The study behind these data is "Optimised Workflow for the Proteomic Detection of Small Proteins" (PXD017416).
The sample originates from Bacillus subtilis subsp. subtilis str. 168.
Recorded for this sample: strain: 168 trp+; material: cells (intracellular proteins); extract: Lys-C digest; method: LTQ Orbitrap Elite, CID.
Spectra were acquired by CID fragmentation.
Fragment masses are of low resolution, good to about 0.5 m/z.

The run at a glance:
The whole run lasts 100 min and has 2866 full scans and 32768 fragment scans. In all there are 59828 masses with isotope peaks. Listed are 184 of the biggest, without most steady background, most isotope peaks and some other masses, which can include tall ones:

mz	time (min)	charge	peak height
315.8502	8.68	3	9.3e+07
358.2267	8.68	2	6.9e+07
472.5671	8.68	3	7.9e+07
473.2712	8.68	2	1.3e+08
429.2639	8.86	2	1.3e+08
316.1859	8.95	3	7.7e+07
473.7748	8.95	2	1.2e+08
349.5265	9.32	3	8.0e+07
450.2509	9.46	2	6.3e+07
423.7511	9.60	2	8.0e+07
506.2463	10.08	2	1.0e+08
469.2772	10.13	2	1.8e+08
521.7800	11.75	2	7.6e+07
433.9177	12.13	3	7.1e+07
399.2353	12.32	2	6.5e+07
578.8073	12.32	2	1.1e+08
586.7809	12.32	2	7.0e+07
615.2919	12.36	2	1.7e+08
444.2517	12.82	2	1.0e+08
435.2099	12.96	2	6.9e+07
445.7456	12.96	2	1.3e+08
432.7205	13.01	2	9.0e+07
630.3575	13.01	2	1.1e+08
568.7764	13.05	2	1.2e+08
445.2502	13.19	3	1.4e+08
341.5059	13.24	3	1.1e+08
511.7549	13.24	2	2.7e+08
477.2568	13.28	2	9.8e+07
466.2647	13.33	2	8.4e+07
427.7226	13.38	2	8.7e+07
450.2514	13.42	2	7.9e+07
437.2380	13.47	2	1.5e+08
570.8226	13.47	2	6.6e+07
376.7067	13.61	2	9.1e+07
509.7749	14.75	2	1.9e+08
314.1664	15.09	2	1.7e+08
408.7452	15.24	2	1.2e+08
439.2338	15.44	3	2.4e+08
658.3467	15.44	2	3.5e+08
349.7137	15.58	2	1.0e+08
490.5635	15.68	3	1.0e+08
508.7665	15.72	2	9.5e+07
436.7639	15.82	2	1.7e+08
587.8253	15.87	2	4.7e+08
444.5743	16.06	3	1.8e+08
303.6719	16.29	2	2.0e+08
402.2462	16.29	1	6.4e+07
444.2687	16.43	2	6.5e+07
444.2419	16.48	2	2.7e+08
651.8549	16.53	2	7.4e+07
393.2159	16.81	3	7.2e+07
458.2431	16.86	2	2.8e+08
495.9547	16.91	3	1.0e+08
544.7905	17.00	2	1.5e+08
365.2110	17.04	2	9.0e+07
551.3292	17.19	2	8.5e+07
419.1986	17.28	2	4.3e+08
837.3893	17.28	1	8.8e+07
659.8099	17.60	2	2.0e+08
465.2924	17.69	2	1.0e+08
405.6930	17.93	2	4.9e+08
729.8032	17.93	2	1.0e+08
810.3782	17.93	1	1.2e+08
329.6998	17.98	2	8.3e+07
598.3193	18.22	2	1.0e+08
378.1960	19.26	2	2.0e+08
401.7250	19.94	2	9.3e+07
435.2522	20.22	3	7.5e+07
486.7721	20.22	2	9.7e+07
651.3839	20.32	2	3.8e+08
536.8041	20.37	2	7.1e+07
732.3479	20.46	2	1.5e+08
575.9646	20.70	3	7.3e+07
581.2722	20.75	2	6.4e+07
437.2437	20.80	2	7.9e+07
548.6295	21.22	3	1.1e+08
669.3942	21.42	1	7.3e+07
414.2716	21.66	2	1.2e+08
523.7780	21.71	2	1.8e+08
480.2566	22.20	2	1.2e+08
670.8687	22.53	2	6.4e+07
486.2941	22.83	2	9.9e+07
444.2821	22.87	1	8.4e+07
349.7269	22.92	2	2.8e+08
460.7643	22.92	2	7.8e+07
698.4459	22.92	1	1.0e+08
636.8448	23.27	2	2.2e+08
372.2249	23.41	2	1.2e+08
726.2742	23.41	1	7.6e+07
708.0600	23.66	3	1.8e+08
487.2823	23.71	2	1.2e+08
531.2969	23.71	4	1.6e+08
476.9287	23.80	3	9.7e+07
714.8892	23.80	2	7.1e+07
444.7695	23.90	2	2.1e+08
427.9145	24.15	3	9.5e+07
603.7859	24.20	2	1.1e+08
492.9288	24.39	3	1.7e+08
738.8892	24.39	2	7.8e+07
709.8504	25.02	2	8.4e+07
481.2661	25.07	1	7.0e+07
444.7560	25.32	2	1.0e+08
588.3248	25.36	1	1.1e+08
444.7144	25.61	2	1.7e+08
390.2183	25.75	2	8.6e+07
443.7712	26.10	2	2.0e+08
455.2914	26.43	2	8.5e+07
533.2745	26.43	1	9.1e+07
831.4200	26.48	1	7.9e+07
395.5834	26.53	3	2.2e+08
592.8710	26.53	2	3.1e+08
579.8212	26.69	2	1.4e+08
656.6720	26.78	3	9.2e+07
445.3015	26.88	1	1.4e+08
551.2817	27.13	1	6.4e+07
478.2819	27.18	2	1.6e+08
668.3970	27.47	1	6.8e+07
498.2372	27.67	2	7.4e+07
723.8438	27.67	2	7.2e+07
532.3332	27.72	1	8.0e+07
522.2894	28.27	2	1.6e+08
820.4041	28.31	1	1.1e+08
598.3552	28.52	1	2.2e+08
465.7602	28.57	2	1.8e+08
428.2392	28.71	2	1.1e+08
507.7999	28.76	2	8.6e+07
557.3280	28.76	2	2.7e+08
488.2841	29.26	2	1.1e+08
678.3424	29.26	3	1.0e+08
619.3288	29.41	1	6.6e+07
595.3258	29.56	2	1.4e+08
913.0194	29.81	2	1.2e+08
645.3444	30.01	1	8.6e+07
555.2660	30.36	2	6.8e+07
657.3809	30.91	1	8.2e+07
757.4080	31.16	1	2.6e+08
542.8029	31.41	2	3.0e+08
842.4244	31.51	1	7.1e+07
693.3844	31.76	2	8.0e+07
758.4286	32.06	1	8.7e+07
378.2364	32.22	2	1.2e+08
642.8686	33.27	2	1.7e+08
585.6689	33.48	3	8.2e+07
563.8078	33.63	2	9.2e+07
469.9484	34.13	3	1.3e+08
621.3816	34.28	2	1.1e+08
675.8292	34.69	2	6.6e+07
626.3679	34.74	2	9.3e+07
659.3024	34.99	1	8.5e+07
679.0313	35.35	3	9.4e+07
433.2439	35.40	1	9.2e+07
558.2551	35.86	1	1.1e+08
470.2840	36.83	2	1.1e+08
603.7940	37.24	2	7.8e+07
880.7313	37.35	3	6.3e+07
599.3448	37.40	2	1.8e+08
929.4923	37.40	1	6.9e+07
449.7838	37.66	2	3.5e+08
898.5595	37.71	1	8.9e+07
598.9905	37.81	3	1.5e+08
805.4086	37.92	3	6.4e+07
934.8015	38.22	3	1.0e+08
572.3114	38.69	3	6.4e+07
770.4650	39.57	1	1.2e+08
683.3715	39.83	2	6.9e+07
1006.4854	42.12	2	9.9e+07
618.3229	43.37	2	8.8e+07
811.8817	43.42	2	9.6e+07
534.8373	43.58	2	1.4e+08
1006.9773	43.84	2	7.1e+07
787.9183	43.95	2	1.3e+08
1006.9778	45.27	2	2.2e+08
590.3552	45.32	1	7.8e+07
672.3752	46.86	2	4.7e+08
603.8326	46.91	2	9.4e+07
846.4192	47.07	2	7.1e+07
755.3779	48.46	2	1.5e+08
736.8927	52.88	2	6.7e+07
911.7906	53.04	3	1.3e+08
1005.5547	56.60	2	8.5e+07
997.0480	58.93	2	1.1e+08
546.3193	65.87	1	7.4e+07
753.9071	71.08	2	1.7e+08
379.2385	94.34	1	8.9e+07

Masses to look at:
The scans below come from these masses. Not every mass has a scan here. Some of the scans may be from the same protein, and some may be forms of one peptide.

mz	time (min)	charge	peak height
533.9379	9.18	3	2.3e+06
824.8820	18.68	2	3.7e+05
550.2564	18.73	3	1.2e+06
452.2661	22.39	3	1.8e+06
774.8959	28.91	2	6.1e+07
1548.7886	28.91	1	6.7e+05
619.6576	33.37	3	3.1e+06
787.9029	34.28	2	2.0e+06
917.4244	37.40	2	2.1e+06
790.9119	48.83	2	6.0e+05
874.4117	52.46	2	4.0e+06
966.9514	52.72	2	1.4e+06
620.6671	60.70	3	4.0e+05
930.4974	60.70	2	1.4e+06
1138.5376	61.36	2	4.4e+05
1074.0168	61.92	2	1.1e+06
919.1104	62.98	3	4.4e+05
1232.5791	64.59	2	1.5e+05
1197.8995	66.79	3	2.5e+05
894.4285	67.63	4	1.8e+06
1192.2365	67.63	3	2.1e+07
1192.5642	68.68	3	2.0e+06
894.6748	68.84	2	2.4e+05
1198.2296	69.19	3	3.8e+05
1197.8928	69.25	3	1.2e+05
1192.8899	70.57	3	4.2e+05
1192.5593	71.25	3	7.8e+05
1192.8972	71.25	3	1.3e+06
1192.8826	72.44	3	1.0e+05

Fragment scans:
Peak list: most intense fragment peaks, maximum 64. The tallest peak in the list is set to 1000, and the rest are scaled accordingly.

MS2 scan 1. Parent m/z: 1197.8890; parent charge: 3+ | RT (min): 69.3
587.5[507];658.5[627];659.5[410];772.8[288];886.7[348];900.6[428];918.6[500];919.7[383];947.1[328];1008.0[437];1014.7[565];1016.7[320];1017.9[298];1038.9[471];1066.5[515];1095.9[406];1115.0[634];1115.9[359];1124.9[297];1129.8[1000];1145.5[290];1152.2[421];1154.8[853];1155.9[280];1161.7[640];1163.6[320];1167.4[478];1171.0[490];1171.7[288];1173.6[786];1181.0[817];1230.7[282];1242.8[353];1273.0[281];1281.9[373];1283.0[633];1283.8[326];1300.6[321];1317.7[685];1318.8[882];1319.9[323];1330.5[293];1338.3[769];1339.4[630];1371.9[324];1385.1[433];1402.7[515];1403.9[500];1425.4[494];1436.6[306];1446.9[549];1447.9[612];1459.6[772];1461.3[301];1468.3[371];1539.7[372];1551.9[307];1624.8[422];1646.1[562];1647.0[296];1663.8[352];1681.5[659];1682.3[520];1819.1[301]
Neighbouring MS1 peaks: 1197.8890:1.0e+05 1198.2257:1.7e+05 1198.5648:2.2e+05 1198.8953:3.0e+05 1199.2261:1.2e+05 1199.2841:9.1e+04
Labelled peaks: 587.5 -> y5; 658.5 -> y6 +A; 886.7 -> y8 +DI; 1014.7 -> y9 +Q; 1129.8 -> y10 +D; 1230.7 -> y11 +T; 1317.7 -> y12 +S; 1446.9 -> y13 +E; 1095.9 -> y20(2+); 1152.2 -> y21(2+) +L; 918.6 -> b8; 1016.7 -> b18(2+); 1447.9 -> y13 iso1
Potential peptides: {"M(ox)SDLLQDVNQQLDQTANTLESTDQDIANQIRG via the M+1 peak": "very low", "M(ox)SDLLQDVNQQLDQTAN(deam)TLESTDQDIANQIRG": "very low", "M(ox)SDLLQDVNQQLDQ(deam)TANTLESTDQDIANQIRG": "very low", "M(ox)SDLLQDVNQ(deam)QLDQTANTLESTDQDIANQIRG": "very low"}

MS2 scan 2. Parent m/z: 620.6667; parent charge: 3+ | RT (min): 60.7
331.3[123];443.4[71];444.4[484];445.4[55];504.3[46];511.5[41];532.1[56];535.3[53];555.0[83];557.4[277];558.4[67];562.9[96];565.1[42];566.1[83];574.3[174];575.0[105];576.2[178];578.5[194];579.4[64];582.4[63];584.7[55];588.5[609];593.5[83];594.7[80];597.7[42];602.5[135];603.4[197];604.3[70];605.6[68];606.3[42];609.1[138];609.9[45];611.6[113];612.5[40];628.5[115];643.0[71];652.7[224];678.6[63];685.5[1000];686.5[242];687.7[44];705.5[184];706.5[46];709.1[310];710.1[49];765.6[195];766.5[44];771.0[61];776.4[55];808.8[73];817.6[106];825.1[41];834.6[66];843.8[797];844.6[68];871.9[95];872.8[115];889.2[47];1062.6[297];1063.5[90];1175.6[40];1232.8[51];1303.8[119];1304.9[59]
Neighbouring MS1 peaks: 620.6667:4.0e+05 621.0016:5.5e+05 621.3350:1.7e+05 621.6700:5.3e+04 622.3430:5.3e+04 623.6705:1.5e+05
Labelled peaks: 331.3 -> y3 +RGV; 444.4 -> y4 +L; 557.4 -> y5 +L; 628.5 -> y6 +A; 685.5 -> y7 +G; 578.5 -> y12(2+); 643.0 -> y13(2+) +E; 678.6 -> y14(2+) +A; 817.6 -> y16(2+) +DY; 576.2 -> b5; 705.5 -> b6 +E; 776.4 -> b7 +A; 1062.6 -> b10 +GDN; 1175.6 -> b11 +I; 588.5 -> b11(2+); 1232.8 -> b12 +G; 1303.8 -> b13 +A; 652.7 -> b13(2+); 709.1 -> b14(2+) +L; 765.6 -> b15(2+) +L; 843.8 -> b16(2+) +R; 871.9 -> b17(2+) +G; 834.6 -> b16-H2O(2+); 445.4 -> y4 iso1; 686.5 -> y7 iso1; 706.5 -> b6 iso1; 1063.5 -> b10 iso1; 1304.9 -> b13 iso1
Potential peptides: {"LLDYAEAGDNIGALLRGV": "high"}

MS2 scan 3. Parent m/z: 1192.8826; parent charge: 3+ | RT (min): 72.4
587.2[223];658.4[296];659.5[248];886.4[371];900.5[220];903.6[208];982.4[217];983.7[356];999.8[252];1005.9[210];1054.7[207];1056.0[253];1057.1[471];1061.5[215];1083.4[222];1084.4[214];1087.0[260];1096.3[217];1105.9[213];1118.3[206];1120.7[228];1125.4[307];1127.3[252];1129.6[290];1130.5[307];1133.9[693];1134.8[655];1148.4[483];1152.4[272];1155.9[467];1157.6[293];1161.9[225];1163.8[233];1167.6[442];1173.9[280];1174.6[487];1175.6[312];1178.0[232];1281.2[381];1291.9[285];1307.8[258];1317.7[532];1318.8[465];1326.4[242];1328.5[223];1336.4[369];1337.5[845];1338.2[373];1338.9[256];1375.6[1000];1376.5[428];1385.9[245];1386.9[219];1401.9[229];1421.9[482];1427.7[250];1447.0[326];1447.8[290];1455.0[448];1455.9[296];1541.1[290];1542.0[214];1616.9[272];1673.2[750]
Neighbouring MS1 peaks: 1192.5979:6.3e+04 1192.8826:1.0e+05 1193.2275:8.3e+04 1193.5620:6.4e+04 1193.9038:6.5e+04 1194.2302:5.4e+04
Labelled peaks: 587.2 -> y5; 658.4 -> y6 +A; 886.4 -> y8 +DI; 1129.6 -> y10 +DQ; 1317.7 -> y12 +ST; 1447.0 -> y13 +E; 1096.3 -> y20(2+); 1281.2 -> y23(2+) +QQ(deam)L; 1338.2 -> y24(2+) +N; 1130.5 -> b20(2+); 1616.9 -> b29(2+); 1673.2 -> b30(2+) +I; 1057.1 -> b19-H2O(2+); 1318.8 -> y12 iso1; 1447.8 -> y13 iso1
Potential peptides: {"MSDLLQDVNQQ(deam)LDQTAN(deam)TLESTDQDIANQIRG": "very low", "MSDLLQDVNQ(deam)QLDQTAN(deam)TLESTDQDIANQIRG": "very low", "MSDLLQDVNQQ(deam)LDQ(deam)TANTLESTDQDIANQIRG": "very low", "MSDLLQDVNQ(deam)QLDQ(deam)TANTLESTDQDIANQIRG": "very low"}

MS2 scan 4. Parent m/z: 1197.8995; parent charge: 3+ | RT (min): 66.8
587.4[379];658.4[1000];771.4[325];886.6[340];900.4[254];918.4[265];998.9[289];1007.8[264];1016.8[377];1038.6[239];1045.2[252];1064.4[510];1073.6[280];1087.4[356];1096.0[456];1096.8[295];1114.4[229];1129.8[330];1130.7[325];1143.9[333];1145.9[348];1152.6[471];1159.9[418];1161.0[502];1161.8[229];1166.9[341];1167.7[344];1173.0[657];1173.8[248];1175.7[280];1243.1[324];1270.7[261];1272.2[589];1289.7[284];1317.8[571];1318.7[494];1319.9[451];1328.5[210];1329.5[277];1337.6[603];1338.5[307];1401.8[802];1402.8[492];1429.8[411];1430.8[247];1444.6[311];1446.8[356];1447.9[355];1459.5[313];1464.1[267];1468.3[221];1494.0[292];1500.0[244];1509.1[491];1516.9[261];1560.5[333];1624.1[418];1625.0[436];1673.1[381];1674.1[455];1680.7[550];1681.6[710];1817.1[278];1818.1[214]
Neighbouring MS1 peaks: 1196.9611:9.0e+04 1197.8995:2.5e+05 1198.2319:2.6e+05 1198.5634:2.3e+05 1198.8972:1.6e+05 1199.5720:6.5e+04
Labelled peaks: 587.4 -> y5; 658.4 -> y6 +A; 771.4 -> y7 +I; 886.6 -> y8 +D; 1129.8 -> y10 +DQ; 1317.8 -> y12 +ST; 1446.8 -> y13 +E; 1038.6 -> y19(2+); 1096.0 -> y20(2+) +D; 1152.6 -> y21(2+) +L; 1337.6 -> y24(2+) +NQQ; 1509.1 -> y27(2+) +QDV; 1401.8 -> b12; 1516.9 -> b13 +D; 1073.6 -> b19(2+); 1289.7 -> b23(2+); 1560.5 -> b28(2+); 1680.7 -> b30(2+) +QI; 1500.0 -> y27-H2O(2+); 1270.7 -> b11-H2O; 1318.7 -> y12 iso1; 1402.8 -> b12 iso1; 1447.9 -> y13 iso1
Potential peptides: {"M(ox)SDLLQDVNQQLDQTAN(deam)TLESTDQDIANQIRG": "low", "M(ox)SDLLQDVNQQLDQ(deam)TANTLESTDQDIANQIRG": "very low", "M(ox)SDLLQDVNQQLDQTANTLESTDQ(deam)DIANQIRG": "very low"}

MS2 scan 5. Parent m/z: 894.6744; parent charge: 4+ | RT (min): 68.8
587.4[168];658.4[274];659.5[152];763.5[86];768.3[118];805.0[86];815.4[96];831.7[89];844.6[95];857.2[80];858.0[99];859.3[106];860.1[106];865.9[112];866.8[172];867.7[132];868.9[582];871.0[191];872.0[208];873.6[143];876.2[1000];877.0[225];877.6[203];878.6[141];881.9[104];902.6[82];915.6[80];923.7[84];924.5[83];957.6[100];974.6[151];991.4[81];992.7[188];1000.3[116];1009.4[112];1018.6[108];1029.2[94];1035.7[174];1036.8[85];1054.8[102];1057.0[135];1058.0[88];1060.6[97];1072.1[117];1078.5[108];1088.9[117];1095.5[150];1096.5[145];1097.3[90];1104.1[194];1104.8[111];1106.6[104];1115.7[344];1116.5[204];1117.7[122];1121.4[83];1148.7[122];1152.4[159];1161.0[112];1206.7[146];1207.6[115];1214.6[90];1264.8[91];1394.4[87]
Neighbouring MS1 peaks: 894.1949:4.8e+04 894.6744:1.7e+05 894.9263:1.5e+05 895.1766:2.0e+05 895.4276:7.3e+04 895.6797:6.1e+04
Labelled peaks: 587.4 -> y5; 658.4 -> y6 +A; 923.7 -> y17(2+); 1095.5 -> y20(2+) +DQT; 1152.4 -> y21(2+) +L; 659.5 -> y6 iso1
Potential peptides: {"MSDLLQDVN(deam)QQLDQTANTLESTDQDIANQIRG": "very low", "MSDLLQDVNQQ(deam)LDQTANTLESTDQDIANQIRG": "very low", "MSDLLQDVNQ(deam)QLDQTANTLESTDQDIANQIRG": "very low", "MSDLLQ(deam)DVNQQLDQTANTLESTDQDIANQIRG": "very low"}

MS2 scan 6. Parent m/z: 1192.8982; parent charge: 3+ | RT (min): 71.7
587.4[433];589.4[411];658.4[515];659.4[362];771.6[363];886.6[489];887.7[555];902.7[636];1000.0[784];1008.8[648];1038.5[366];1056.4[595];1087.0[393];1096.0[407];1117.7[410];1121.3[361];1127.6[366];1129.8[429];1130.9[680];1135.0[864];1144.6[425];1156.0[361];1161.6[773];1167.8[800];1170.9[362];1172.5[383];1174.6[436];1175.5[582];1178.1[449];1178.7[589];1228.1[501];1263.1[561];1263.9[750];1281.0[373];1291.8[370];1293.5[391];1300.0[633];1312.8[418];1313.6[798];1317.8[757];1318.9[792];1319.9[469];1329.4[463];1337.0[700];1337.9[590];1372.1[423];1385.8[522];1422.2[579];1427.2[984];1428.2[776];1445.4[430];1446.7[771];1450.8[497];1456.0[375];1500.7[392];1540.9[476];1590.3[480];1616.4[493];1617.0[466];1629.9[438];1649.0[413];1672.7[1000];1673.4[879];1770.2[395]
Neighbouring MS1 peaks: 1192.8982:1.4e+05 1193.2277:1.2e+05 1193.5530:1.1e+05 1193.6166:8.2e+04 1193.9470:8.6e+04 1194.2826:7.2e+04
Labelled peaks: 587.4 -> y5; 658.4 -> y6 +A; 771.6 -> y7 +I; 886.6 -> y8 +D; 1129.8 -> y10 +DQ; 1317.8 -> y12 +ST; 1446.7 -> y13 +E; 1038.5 -> y19(2+); 1281.0 -> y23(2+); 902.7 -> b8; 1144.6 -> b10 +NQ; 1385.8 -> b12 +QL; 1616.4 -> b29(2+)
Potential peptides: {"MSDLLQDVNQQLDQTAN(deam)TLESTDQDIANQIRG via the M+1 peak": "low", "MSDLLQDVNQQLDQ(deam)TANTLESTDQDIANQIRG via the M+1 peak": "very low"}

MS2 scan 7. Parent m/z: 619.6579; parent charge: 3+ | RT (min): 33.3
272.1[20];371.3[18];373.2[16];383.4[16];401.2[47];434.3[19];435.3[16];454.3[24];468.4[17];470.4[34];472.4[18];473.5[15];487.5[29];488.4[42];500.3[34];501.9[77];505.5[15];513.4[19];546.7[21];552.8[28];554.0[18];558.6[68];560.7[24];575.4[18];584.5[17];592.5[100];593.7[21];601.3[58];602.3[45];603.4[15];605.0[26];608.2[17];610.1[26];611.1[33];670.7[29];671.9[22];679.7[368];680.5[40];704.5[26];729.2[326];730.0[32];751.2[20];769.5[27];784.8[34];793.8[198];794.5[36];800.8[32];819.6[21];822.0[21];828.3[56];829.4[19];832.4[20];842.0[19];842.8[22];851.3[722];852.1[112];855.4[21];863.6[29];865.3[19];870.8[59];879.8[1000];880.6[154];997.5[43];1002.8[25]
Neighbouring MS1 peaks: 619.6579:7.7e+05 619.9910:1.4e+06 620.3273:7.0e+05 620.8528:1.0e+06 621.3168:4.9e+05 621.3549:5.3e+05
Labelled peaks: 704.5 -> y5; 832.4 -> y6 +Q; 501.9 -> y8(2+) +GL; 679.7 -> y11(2+) +EII; 729.2 -> y12(2+) +V; 793.8 -> y13(2+) +E; 851.3 -> y14(2+) +D; 879.8 -> y15(2+) +G; 272.1 -> b3 +VGD; 401.2 -> b4 +E; 500.3 -> b5 +V; 855.4 -> b8 +EII
Potential peptides: {"VGDEVEIIGLQEE(cam)NKK": "low", "VGDEVEIIGLQEENK(cam)K": "very low", "VGDEVEIIGLQE(cam)ENKK": "very low"}

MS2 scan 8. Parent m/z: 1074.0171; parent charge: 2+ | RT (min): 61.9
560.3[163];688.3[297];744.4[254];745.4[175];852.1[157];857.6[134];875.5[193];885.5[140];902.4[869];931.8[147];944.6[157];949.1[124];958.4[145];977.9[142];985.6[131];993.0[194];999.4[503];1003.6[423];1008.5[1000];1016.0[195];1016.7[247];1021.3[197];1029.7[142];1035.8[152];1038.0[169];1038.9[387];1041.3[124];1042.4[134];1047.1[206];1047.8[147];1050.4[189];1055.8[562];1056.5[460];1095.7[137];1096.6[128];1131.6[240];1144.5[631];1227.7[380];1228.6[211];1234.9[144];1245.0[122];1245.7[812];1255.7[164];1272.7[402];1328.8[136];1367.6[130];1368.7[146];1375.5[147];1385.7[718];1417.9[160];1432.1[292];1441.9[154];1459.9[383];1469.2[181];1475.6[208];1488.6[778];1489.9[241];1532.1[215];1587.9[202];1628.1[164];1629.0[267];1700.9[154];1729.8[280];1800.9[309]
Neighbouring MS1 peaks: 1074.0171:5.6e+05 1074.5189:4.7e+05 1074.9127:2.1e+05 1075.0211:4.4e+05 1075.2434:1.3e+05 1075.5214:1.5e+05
Labelled peaks: 875.5 -> y8; 1003.6 -> y9 +Q; 1131.6 -> y10 +Q; 1245.7 -> y11 +N; 1459.9 -> y13 +DV; 1587.9 -> y14 +Q; 1700.9 -> y15 +L; 560.3 -> b5; 688.3 -> b6 +Q; 902.4 -> b8 +DV; 1144.5 -> b10 +NQ; 1272.7 -> b11 +Q; 1385.7 -> b12 +L; 1729.8 -> b15 +DQT; 1800.9 -> b16 +A; 744.4 -> y7-H2O; 857.6 -> y8-H2O; 885.5 -> b8-NH3; 1255.7 -> b11-NH3; 1367.6 -> b12-H2O; 1368.7 -> b12-NH3
Potential peptides: {"MSDLLQDVNQQLDQTANTL": "high"}

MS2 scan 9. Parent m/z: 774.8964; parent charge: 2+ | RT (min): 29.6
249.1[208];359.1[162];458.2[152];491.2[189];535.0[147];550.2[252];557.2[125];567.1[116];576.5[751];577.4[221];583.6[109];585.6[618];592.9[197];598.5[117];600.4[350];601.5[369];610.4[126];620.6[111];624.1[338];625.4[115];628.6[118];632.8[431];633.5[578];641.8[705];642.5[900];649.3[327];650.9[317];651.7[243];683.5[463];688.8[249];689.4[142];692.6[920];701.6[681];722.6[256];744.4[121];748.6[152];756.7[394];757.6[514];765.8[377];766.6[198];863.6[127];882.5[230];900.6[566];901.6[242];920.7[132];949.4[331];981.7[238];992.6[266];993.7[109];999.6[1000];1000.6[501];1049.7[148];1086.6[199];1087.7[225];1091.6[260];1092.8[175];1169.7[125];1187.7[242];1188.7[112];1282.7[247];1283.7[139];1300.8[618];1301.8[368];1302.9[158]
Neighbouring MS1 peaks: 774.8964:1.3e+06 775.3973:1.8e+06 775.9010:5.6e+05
Labelled peaks: 249.1 -> y2 +TE; 550.2 -> y5 +STI; 649.3 -> y6 +V; 949.4 -> y10; 600.4 -> b6; 744.4 -> b8 +GS; 900.6 -> b10 +GV; 999.6 -> b11 +V; 1086.6 -> b12 +S; 1187.7 -> b13 +T; 1300.8 -> b14 +I; 882.5 -> b10-H2O; 1169.7 -> b13-H2O; 1282.7 -> b14-H2O; 701.6 -> b15(2+) or y15-H2O(2+); 765.8 -> prec-H2O(2+); 901.6 -> b10 iso1; 1000.6 -> b11 iso1; 1188.7 -> b13 iso1; 1301.8 -> b14 iso1
Potential peptides: {"EGGRTVGSGVVSTITE": "high"}

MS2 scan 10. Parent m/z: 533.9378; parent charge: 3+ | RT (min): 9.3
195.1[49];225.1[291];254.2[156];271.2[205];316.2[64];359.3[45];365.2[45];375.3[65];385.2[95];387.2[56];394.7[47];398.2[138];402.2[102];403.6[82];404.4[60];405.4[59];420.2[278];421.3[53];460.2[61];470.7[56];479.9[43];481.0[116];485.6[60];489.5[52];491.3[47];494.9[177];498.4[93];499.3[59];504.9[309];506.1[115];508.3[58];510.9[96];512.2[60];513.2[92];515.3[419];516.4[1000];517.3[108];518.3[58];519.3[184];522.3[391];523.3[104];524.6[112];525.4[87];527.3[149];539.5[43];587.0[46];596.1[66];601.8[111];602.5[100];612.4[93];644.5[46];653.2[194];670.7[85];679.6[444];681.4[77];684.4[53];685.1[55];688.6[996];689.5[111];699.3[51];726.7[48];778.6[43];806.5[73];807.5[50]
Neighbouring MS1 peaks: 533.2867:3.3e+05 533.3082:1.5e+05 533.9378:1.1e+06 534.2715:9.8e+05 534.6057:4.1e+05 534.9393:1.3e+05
Labelled peaks: 398.2 -> y3 +H(cam)GK; 513.2 -> y4 +D; 612.4 -> y5 +V; 806.5 -> y7 +GH; 403.6 -> y7(2+); 510.9 -> y9(2+) +TI; 539.5 -> y10(2+) +G; 653.2 -> y12(2+) +NI; 688.6 -> y13(2+) +A; 504.9 -> y14(3+) +H; 225.1 -> b2 +SH; 681.4 -> b7; 494.9 -> b10(2+) +IGH; 601.8 -> b12(2+) +VD
Potential peptides: {"SHANIGTIGHVDH(cam)GK": "medium", "SHANIGTIGHVDHGK(cam)": "very low"}

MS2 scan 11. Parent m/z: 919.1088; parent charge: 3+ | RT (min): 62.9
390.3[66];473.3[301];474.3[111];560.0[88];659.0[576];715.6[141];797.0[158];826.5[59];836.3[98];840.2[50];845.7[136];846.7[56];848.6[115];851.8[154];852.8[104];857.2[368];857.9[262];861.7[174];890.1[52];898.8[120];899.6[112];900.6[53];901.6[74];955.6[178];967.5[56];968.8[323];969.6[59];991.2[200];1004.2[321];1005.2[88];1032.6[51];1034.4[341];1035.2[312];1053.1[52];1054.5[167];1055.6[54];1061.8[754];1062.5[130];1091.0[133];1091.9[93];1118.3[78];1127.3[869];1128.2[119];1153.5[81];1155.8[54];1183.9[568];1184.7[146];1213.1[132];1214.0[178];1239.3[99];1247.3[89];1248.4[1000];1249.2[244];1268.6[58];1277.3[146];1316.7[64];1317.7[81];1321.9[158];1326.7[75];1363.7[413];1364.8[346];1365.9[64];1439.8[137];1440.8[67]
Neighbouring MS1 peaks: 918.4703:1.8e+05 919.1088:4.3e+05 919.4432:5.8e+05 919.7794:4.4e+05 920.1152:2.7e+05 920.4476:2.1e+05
Labelled peaks: 560.0 -> y9(2+); 1316.7 -> y11 +PT; 659.0 -> y11(2+); 715.6 -> y12(2+) +I; 797.0 -> y13(2+) +Y; 861.7 -> y14(2+) +E; 968.8 -> y16(2+) +VD; 1004.2 -> y17(2+) +A; 1061.8 -> y18(2+) +D; 1127.3 -> y19(2+) +M; 1183.9 -> y20(2+) +L; 1248.4 -> y21(2+) +E; 1321.9 -> y22(2+) +F; 390.3 -> b3 +IFE; 1034.4 -> b9; 1326.7 -> b11 +EY; 1439.8 -> b12 +I; 1247.3 -> b21(2+); 901.6 -> b8-H2O; 1440.8 -> b12 iso1
Potential peptides: {"IFELMDAVDEYIPTPERDTEKPF": "high"}

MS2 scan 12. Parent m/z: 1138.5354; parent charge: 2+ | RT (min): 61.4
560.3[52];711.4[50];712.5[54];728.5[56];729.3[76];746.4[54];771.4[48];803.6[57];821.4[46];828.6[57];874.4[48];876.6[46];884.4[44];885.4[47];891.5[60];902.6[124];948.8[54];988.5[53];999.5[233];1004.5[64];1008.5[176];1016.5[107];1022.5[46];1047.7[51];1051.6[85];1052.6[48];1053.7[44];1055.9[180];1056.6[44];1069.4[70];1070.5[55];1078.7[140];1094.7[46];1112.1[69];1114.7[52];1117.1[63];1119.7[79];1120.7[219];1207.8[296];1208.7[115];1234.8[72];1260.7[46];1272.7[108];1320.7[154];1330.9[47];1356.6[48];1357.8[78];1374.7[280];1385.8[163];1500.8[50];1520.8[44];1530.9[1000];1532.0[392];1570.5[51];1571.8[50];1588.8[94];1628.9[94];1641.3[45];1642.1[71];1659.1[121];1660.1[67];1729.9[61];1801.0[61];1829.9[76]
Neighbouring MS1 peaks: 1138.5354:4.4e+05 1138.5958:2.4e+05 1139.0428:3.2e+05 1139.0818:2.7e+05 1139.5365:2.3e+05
Against scan 8, the neutral mass is about 129.04 Da heavier. Shared peaks include scan 8's b5, b8, b11, b12, b15 and b16. Shifted by that mass: scan 8's y8 to 1004.5 (y9 here), y10 to 1260.7 (y11 here), y11 to 1374.7 (y12 here), y13 to 1588.8 (y14 here), y15 to 1829.9 (y16 here).
Labelled peaks: 891.5 -> y8; 1004.5 -> y9 +L; 1260.7 -> y11 +QQ; 1374.7 -> y12 +N; 1588.8 -> y14 +DV; 1829.9 -> y16 +LQ; 560.3 -> b5; 803.6 -> b7 +QD; 902.6 -> b8 +V; 1016.5 -> b9 +N; 1272.7 -> b11 +QQ; 1385.8 -> b12 +L; 1500.8 -> b13 +D; 1628.9 -> b14 +Q; 1729.9 -> b15 +T; 1801.0 -> b16 +A; 1114.7 -> y10-H2O; 1356.6 -> y12-H2O; 1571.8 -> y14-NH3; 884.4 -> b8-H2O; 885.4 -> b8-NH3; 999.5 -> b9-NH3; 988.5 -> a9
Potential peptides: {"MSDLLQDVNQQLDQTANTLE": "high"}

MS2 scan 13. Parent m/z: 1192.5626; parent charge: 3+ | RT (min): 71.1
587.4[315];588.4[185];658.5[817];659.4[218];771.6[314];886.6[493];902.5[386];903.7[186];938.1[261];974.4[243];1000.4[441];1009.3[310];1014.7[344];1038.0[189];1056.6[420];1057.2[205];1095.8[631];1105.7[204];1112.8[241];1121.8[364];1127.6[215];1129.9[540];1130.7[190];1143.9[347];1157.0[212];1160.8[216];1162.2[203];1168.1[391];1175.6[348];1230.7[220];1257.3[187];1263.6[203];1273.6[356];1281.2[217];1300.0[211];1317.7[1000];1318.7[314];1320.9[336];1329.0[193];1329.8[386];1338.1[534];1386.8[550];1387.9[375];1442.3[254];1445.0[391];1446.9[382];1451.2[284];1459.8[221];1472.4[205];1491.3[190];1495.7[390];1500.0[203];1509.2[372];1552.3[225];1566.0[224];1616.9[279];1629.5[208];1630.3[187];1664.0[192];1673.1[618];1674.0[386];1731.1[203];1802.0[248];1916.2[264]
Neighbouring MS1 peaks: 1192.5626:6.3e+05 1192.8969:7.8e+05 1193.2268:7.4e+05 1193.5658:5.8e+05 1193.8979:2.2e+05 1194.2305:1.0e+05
Labelled peaks: 587.4 -> y5; 658.5 -> y6 +A; 771.6 -> y7 +I; 886.6 -> y8 +D; 1014.7 -> y9 +Q; 1230.7 -> y11 +TD; 1317.7 -> y12 +S; 1446.9 -> y13 +E; 974.4 -> y18(2+); 1038.0 -> y19(2+) +Q; 1095.8 -> y20(2+) +D; 1338.1 -> y24(2+); 1445.0 -> y26(2+) +DV; 1509.2 -> y27(2+) +Q; 902.5 -> b8; 1273.6 -> b11 +NQQ(deam); 1386.8 -> b12 +L; 1802.0 -> b16; 1009.3 -> b18(2+) +NT; 1459.8 -> b26(2+); 1495.7 -> b27(2+) +A; 1552.3 -> b28(2+) +N; 1673.1 -> b30(2+) +QI; 1329.0 -> y24-H2O(2+); 1500.0 -> y27-H2O(2+); 1127.6 -> b10-NH3; 1056.6 -> b19-H2O(2+); 1664.0 -> b30-H2O(2+); 1129.9 -> b20(2+) or y10; 659.4 -> y6 iso1; 903.7 -> b8 iso1; 1318.7 -> y12 iso1; 1387.9 -> b12 iso1
Potential peptides: {"MSDLLQDVNQQ(deam)LDQTANTLESTDQDIANQIRG": "very low", "MSDLLQDVN(deam)QQLDQTANTLESTDQDIANQIRG": "very low", "MSDLLQDVNQ(deam)QLDQTANTLESTDQDIANQIRG": "very low", "MSDLLQ(deam)DVNQQLDQTANTLESTDQDIANQIRG": "very low"}

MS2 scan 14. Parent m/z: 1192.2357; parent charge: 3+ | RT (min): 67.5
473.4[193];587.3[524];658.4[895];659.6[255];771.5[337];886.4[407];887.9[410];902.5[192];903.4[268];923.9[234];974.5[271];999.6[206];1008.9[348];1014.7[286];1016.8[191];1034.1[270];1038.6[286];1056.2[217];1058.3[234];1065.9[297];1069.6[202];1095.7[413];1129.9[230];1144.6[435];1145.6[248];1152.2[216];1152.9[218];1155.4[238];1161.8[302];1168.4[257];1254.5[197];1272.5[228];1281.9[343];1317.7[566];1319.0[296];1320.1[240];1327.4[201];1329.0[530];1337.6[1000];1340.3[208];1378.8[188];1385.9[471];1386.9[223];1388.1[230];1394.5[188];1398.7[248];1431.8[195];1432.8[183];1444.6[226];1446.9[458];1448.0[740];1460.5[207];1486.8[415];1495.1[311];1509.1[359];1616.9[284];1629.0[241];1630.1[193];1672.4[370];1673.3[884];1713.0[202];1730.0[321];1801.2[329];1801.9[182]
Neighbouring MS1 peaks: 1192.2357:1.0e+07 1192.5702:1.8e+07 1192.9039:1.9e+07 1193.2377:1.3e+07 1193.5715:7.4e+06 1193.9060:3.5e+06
Against scan 12, this peptide measures about 1298.63 Da heavier. Recurring here: that scan's b8, b9, b11, b12, b14 and b15.
Labelled peaks: 473.4 -> y4; 587.3 -> y5 +N; 658.4 -> y6 +A; 771.5 -> y7 +I; 886.4 -> y8 +D; 1014.7 -> y9 +Q; 1317.7 -> y12 +STD; 659.6 -> y12(2+); 1446.9 -> y13 +E; 887.9 -> y16(2+) +NTL; 923.9 -> y17(2+) +A; 1095.7 -> y20(2+) +DQT; 1152.2 -> y21(2+) +L; 1337.6 -> y24(2+) +NQQ; 1444.6 -> y26(2+) +DV; 902.5 -> b8; 1016.8 -> b9 +N; 1144.6 -> b10 +Q; 1272.5 -> b11 +Q; 1385.9 -> b12 +L; 1629.0 -> b14 +DQ; 1730.0 -> b15 +T; 1008.9 -> b18(2+) +ANT; 1129.9 -> b20(2+) +LE; 1495.1 -> b27(2+); 1672.4 -> b30(2+) +NQI; 1056.2 -> b19-H2O(2+); 999.6 -> b9-NH3 or b18-H2O(2+); 1145.6 -> b10 iso1; 1630.1 -> b14 iso1
Potential peptides: {"MSDLLQDVNQQLDQTANTLESTDQDIANQIRG": "high"}

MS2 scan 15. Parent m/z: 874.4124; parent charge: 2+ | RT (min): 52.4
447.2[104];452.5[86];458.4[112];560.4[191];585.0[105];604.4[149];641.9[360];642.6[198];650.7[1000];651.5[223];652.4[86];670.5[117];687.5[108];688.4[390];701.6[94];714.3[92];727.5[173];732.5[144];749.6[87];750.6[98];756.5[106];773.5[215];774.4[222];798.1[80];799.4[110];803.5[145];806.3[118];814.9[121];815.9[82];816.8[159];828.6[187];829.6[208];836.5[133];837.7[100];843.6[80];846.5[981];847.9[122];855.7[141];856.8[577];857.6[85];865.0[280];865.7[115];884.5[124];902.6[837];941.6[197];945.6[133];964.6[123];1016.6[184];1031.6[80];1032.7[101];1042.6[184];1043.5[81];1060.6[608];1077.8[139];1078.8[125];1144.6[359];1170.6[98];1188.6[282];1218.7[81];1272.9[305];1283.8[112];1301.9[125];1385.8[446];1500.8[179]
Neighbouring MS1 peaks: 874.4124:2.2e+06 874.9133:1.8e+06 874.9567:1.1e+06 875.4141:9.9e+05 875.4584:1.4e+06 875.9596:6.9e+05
Against scan 8, this peptide measures about 399.21 Da lighter. Recurring here: scan 8's b5, b6, b8, b10, b11 and b12. Shifted by that mass: scan 8's y9 to 604.4 (y5 here), y10 to 732.5 (y6 here), y11 to 846.5 (y7 here), y13 to 1060.6 (y9 here), y14 to 1188.6 (y10 here).
Labelled peaks: 604.4 -> y5; 732.5 -> y6 +Q; 846.5 -> y7 +N; 945.6 -> y8 +V; 1060.6 -> y9 +D; 1188.6 -> y10 +Q; 447.2 -> b4; 560.4 -> b5 +L; 688.4 -> b6 +Q; 803.5 -> b7 +D; 902.6 -> b8 +V; 1016.6 -> b9 +N; 1144.6 -> b10 +Q; 1272.9 -> b11 +Q; 1385.8 -> b12 +L; 1500.8 -> b13 +D; 458.4 -> y4-H2O; 1042.6 -> y9-H2O; 1170.6 -> y10-H2O; 1283.8 -> y11-H2O; 670.5 -> b6-H2O; 884.5 -> b8-H2O; 865.7 -> prec-H2O(2+)
Potential peptides: {"MSDLLQDVNQQLDQT": "high"}

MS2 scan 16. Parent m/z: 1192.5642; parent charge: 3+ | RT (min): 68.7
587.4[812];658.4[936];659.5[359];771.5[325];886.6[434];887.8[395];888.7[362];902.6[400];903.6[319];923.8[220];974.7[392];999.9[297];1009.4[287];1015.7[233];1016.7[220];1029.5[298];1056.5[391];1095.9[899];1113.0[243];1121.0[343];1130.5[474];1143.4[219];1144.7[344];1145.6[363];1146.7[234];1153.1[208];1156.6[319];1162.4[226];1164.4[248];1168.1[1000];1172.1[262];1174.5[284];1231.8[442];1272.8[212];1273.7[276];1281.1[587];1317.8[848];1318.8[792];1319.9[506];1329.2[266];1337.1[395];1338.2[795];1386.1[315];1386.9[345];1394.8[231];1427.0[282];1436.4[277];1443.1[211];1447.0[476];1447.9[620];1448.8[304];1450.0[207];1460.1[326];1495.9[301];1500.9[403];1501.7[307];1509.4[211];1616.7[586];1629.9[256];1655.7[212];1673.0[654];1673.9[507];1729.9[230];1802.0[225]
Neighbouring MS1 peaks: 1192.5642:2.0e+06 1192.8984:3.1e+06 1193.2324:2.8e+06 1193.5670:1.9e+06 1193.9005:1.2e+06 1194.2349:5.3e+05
Relative to scan 14, this peptide measures about 0.99 Da heavier. Shared peaks include that scan's b8, b10, b15, y5, y6, y7 and y8.
Labelled peaks: 587.4 -> y5; 658.4 -> y6 +A; 771.5 -> y7 +I; 886.6 -> y8 +D; 1015.7 -> y9 +Q(deam); 1231.8 -> y11 +TD; 1318.8 -> y12 +S; 1447.9 -> y13 +E; 974.7 -> y18(2+); 902.6 -> b8; 1144.7 -> b10 +NQ; 1500.9 -> b13 +QLD; 1729.9 -> b15 +QT; 1460.1 -> b26(2+); 1616.7 -> b29(2+) +ANQ; 1673.0 -> b30(2+) +I; 1164.4 -> b21-H2O(2+); 659.5 -> y6 iso1; 1319.9 -> y12 iso1; 1448.8 -> y13 iso1; 1501.7 -> b13 iso1
Potential peptides: {"MSDLLQDVNQQLDQTANTLESTDQ(deam)DIANQIRG": "low", "MSDLLQ(deam)DVNQQLDQTANTLESTDQDIANQIRG": "very low", "MSDLLQDVNQQLDQTAN(deam)TLESTDQDIANQIRG": "very low"}

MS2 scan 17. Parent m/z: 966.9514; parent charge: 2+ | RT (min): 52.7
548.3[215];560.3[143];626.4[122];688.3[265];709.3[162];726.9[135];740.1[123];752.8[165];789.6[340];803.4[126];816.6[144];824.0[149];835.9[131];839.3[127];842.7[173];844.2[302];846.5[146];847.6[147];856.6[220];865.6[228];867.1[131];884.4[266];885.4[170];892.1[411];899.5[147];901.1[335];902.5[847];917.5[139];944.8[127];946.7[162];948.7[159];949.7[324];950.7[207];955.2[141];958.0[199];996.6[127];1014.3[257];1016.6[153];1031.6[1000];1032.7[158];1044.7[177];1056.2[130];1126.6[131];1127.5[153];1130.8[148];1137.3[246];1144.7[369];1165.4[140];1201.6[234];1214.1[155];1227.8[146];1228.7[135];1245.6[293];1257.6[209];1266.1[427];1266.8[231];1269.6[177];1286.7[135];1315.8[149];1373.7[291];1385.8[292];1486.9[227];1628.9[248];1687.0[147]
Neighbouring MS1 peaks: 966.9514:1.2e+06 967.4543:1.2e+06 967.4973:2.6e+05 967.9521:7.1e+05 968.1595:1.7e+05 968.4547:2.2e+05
Compared with scan 15, the neutral mass is about 185.08 Da heavier. Recurring here: scan 15's b5, b6, b7, b8, b9, b10 and b12. Shifted by that mass: that scan's y5 to 789.6 (y7 here), y6 to 917.5 (y8 here), y7 to 1031.6 (y9 here), y8 to 1130.8 (y10 here), y9 to 1245.6 (y11 here).
Labelled peaks: 548.3 -> y5; 789.6 -> y7 +QL; 917.5 -> y8 +Q; 1031.6 -> y9 +N; 1130.8 -> y10 +V; 1245.6 -> y11 +D; 1373.7 -> y12 +Q; 1486.9 -> y13 +L; 560.3 -> b5; 688.3 -> b6 +Q; 803.4 -> b7 +D; 902.5 -> b8 +V; 1016.6 -> b9 +N; 1144.7 -> b10 +Q; 1385.8 -> b12 +QL; 1628.9 -> b14 +DQ; 899.5 -> y8-H2O; 884.4 -> b8-H2O; 1126.6 -> b10-H2O; 958.0 -> prec-H2O(2+); 885.4 -> b8-H2O iso1; 1032.7 -> y9 iso1
Potential peptides: {"MSDLLQDVNQQLDQTAN": "high"}

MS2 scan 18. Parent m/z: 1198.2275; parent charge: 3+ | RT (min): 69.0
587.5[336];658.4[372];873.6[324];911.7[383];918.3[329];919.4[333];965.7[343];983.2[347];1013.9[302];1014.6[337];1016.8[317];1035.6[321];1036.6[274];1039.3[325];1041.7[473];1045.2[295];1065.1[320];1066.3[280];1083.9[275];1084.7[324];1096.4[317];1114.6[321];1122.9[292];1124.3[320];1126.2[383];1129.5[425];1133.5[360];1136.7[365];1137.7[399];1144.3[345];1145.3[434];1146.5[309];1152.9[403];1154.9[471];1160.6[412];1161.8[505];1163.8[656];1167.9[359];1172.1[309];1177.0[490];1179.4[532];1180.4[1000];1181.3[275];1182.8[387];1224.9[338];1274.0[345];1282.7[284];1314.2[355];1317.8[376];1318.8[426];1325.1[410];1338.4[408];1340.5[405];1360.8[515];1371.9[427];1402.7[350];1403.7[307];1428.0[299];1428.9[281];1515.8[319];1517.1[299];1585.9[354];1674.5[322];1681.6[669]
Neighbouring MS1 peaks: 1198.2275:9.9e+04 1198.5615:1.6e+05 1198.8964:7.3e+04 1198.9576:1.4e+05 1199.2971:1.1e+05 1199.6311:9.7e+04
Labelled peaks: 587.5 -> y5; 658.4 -> y6 +A; 1014.6 -> y9 +QDI; 1129.5 -> y10 +D; 1317.8 -> y12 +ST; 1096.4 -> y20(2+); 1152.9 -> y21(2+) +L; 918.3 -> b8; 1160.6 -> b10 +NQ
Potential peptides: {"M(ox)SDLLQDVNQQLDQTAN(deam)TLESTDQDIANQIRG via the M+1 peak": "low", "M(ox)SDLLQDVNQQLDQ(deam)TANTLESTDQDIANQIRG via the M+1 peak": "very low"}

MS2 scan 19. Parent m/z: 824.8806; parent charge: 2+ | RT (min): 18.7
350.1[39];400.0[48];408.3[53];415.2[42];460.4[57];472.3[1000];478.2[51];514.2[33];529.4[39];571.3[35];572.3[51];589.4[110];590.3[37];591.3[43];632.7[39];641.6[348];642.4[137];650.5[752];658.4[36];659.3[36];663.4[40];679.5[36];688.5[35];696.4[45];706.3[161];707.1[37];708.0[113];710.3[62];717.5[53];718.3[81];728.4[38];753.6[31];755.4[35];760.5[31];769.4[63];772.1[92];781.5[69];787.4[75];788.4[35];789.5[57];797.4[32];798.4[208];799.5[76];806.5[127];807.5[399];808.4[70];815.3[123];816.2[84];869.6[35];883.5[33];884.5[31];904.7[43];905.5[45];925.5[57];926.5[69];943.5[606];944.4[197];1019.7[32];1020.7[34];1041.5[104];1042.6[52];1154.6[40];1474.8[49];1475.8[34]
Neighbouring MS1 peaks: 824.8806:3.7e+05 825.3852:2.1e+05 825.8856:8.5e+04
Labelled peaks: 589.4 -> y4; 718.3 -> y5 +E; 943.5 -> y8 +GAP; 472.3 -> y8(2+); 650.5 -> y11(2+) +QID; 708.0 -> y12(2+) +D; 789.5 -> y13(2+) +Y; 350.1 -> b3 +AYD; 478.2 -> b4 +Q; 591.3 -> b5 +I; 706.3 -> b6 +D; 1474.8 -> b13; 571.3 -> y4-H2O; 572.3 -> y4-NH3; 797.4 -> y6-H2O; 798.4 -> y6-NH3; 925.5 -> y8-H2O; 926.5 -> y8-NH3; 1041.5 -> y9-NH3; 1154.6 -> y10-NH3; 688.5 -> b6-H2O; 590.3 -> y4 iso1; 707.1 -> b6 iso1; 799.5 -> y6-NH3 iso1; 944.4 -> y8 iso1; 1475.8 -> b13 iso1
Potential peptides: {"AYDQIDGAPEERER": "high"}

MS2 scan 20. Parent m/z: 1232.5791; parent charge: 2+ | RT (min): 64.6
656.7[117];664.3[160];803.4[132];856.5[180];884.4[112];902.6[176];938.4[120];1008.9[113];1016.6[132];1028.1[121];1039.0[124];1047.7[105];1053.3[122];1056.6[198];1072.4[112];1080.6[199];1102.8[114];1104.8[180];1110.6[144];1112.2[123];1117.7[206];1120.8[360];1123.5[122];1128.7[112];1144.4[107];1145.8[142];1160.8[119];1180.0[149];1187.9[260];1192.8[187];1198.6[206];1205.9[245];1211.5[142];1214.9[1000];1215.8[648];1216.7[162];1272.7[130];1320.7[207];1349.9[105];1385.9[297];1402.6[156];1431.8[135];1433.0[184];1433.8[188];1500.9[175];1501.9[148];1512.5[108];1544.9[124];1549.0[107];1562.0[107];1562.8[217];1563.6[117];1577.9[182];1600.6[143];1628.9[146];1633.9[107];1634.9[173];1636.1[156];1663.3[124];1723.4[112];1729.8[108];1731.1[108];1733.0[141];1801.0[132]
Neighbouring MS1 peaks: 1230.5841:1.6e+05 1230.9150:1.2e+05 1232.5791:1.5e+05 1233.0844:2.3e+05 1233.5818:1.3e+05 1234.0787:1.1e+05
Relative to scan 12, this peptide measures about 188.09 Da heavier. Shared peaks include that scan's b8, b9, b11, b12, b13, b14, b15 and b16. Moved by the same mass: that scan's y9 to 1192.8 (y11 here), y12 to 1562.8 (y14 here).
Labelled peaks: 664.3 -> y6; 1192.8 -> y11; 1320.7 -> y12 +Q; 1562.8 -> y14 +NQ; 803.4 -> b7; 902.6 -> b8 +V; 1016.6 -> b9 +N; 1272.7 -> b11 +QQ; 1385.9 -> b12 +L; 1500.9 -> b13 +D; 1628.9 -> b14 +Q; 1729.8 -> b15 +T; 1801.0 -> b16 +A; 1431.8 -> y13-NH3; 1501.9 -> b13 iso1
Potential peptides: {"MSDLLQDVNQQLDQTANTLEST": "fairly high"}

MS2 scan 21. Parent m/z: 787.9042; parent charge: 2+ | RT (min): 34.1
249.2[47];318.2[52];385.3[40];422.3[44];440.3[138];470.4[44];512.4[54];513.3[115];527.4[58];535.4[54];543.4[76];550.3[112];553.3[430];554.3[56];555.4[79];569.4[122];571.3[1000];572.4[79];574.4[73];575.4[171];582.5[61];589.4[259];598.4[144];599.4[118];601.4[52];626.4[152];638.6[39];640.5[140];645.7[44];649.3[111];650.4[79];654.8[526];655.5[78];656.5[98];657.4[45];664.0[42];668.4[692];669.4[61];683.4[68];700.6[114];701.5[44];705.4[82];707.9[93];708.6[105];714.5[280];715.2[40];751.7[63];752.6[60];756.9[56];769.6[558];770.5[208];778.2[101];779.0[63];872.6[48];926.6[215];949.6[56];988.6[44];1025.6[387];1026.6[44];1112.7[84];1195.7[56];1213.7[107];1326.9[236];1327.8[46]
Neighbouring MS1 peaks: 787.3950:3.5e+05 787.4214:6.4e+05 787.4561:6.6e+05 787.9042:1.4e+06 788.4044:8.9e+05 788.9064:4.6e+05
Compared with scan 9, this peptide measures about 26.02 Da heavier. The peaks in common include that scan's y2, y5, y6 and y10. Shifted by that mass: scan 9's b6 to 626.4, b8 to 770.5, b10 to 926.6, b11 to 1025.6, b12 to 1112.7.
Labelled peaks: 249.2 -> y2 +TE; 550.3 -> y5 +STI; 649.3 -> y6 +V; 949.6 -> y10; 527.4 -> b5; 626.4 -> b6 +V; 683.4 -> b7 +G; 770.5 -> b8 +S; 926.6 -> b10 +GV; 1025.6 -> b11 +V; 513.3 -> b11(2+); 1112.7 -> b12 +S; 1213.7 -> b13 +T; 1326.9 -> b14 +I; 714.5 -> b15(2+) +T; 1195.7 -> b13-H2O; 598.4 -> a6; 655.5 -> a7; 1026.6 -> b11 iso1; 1327.8 -> b14 iso1
Potential peptides: {"(+26)-EGGRTVGSGVVSTITE": "medium"}

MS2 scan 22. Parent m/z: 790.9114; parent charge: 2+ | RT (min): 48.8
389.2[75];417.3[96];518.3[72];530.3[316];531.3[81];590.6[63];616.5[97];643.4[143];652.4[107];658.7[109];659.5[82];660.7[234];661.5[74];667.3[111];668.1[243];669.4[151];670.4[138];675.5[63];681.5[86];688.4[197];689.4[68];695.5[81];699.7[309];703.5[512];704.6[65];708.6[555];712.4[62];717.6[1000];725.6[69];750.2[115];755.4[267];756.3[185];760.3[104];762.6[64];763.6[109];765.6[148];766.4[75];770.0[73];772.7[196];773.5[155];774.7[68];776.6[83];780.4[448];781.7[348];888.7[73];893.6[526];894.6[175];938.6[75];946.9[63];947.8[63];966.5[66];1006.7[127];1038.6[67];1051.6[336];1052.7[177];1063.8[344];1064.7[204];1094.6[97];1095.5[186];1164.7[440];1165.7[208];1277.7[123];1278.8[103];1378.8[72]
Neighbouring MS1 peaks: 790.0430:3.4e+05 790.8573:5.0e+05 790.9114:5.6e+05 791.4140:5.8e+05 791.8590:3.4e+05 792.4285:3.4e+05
Labelled peaks: 530.3 -> y5; 643.4 -> y6 +L; 780.4 -> y7 +H; 893.6 -> y8 +I; 1006.7 -> y9 +I; 1063.8 -> y10 +G; 1164.7 -> y11 +T; 1378.8 -> y13 +DV; 417.3 -> b4; 518.3 -> b5 +T; 688.4 -> b7 +GI; 938.6 -> b9 +IH; 1051.6 -> b10 +L; 1277.7 -> b12 +PE; 717.6 -> b14(2+) +GV; 389.2 -> a4; 781.7 -> prec-H2O(2+); 531.3 -> y5 iso1; 689.4 -> b7 iso1; 894.6 -> y8 iso1; 1052.7 -> b10 iso1; 1064.7 -> y10 iso1; 1165.7 -> y11 iso1; 1278.8 -> b12 iso1
Potential peptides: {"TTDVTGIIHLPEGVE": "high"}

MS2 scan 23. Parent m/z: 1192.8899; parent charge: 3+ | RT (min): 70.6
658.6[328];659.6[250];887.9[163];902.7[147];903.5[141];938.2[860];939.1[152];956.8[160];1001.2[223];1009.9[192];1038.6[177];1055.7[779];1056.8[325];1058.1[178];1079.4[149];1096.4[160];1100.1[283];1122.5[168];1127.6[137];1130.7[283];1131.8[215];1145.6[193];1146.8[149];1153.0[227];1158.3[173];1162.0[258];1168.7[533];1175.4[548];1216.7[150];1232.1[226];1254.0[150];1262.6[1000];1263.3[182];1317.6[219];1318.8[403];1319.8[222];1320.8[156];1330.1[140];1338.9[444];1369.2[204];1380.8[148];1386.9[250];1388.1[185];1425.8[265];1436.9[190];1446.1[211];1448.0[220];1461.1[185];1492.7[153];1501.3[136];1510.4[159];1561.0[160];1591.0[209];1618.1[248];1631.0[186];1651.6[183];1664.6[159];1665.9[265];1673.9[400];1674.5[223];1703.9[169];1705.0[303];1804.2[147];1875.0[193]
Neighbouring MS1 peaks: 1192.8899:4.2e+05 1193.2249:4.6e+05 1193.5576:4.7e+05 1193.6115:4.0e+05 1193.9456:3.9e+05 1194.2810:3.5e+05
Labelled peaks: 659.6 -> y6; 1130.7 -> y10; 1318.8 -> y12 +ST; 1448.0 -> y13 +E; 1561.0 -> y14 +L; 1038.6 -> y19(2+); 1096.4 -> y20(2+) +D; 1153.0 -> y21(2+) +L; 1216.7 -> y22(2+) +Q; 1145.6 -> b10; 1386.9 -> b12 +QL; 1664.6 -> b30-H2O(2+); 1131.8 -> y10 iso1; 1146.8 -> b10 iso1; 1319.8 -> y12 iso1
Potential peptides: {"MSDLLQ(deam)DVNQQLDQTANTLESTDQDIAN(deam)QIRG": "very low", "MSDLLQDVN(deam)QQLDQTANTLESTDQDIAN(deam)QIRG": "very low", "MSDLLQ(deam)DVNQQLDQTANTLESTDQDIANQ(deam)IRG": "very low", "MSDLLQDVNQ(deam)QLDQTANTLESTDQDIAN(deam)QIRG": "very low"}

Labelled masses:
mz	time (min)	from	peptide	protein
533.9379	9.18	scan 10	SHANIGTIGHVDH(cam)GK (uncertain)	tuf, if the peptide is right
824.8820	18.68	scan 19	AYDQIDGAPEERER	tuf
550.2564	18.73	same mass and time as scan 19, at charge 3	AYDQIDGAPEERER	tuf
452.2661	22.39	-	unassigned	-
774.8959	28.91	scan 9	EGGRTVGSGVVSTITE	tuf
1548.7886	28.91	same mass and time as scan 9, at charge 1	EGGRTVGSGVVSTITE	tuf
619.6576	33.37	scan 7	VGDEVEIIGLQEE(cam)NKK (only a guess)	tuf, if the peptide is right
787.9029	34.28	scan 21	(+26)-EGGRTVGSGVVSTITE (uncertain)	tuf, if the peptide is right
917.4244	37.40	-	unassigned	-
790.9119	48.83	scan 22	TTDVTGIIHLPEGVE	tuf
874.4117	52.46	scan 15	MSDLLQDVNQQLDQT	yukE
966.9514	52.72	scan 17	MSDLLQDVNQQLDQTAN	yukE
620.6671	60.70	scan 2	LLDYAEAGDNIGALLRGV	tuf
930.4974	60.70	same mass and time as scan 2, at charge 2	LLDYAEAGDNIGALLRGV	tuf
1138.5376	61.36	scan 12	MSDLLQDVNQQLDQTANTLE	yukE
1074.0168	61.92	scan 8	MSDLLQDVNQQLDQTANTL	yukE
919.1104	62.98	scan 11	IFELMDAVDEYIPTPERDTEKPF	tuf
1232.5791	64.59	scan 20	MSDLLQDVNQQLDQTANTLEST	yukE
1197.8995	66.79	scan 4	M(ox)SDLLQDVNQQLDQTAN(deam)TLESTDQDIANQIRG (site uncertain)	yukE
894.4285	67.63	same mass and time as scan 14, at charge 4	MSDLLQDVNQQLDQTANTLESTDQDIANQIRG	yukE
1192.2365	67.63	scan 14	MSDLLQDVNQQLDQTANTLESTDQDIANQIRG	yukE
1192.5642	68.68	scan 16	MSDLLQDVNQQLDQTANTLESTDQ(deam)DIANQIRG (uncertain)	yukE, if the peptide is right
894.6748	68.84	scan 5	MSDLLQDVN(deam)QQLDQTANTLESTDQDIANQIRG (only a guess)	yukE, if the peptide is right
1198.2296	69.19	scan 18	M(ox)SDLLQDVNQQLDQTAN(deam)TLESTDQDIANQIRG via the M+1 peak (uncertain)	yukE, if the peptide is right
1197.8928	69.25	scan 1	M(ox)SDLLQDVNQQLDQTANTLESTDQDIANQIRG via the M+1 peak (only a guess)	yukE, if the peptide is right
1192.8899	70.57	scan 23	MSDLLQ(deam)DVNQQLDQTANTLESTDQDIAN(deam)QIRG (only a guess)	yukE, if the peptide is right
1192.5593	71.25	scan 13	MSDLLQDVNQQ(deam)LDQTANTLESTDQDIANQIRG (site uncertain)	yukE
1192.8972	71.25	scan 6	MSDLLQDVNQQLDQTAN(deam)TLESTDQDIANQIRG via the M+1 peak (uncertain)	yukE
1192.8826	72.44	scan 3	MSDLLQDVNQQ(deam)LDQTAN(deam)TLESTDQDIANQIRG (only a guess)	yukE, if the peptide is right

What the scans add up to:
- Scans 2, 9, 11, 19 and 22: 5 peptides of Elongation factor Tu (tuf, P33166). These scans cover residues 47-60, 190-212, 267-284, 337-351 and 381-396 of its 396 residues. Scans 7, 10 and 21 may belong here too.
- Scans 4, 6, 8, 12, 13, 14, 15, 17 and 20: 6 peptides of Protein YukE (yukE, C0SP85). These scans cover residues 66-97 of its 97 residues. Scans 1, 3, 5, 16, 18 and 23 may belong here too.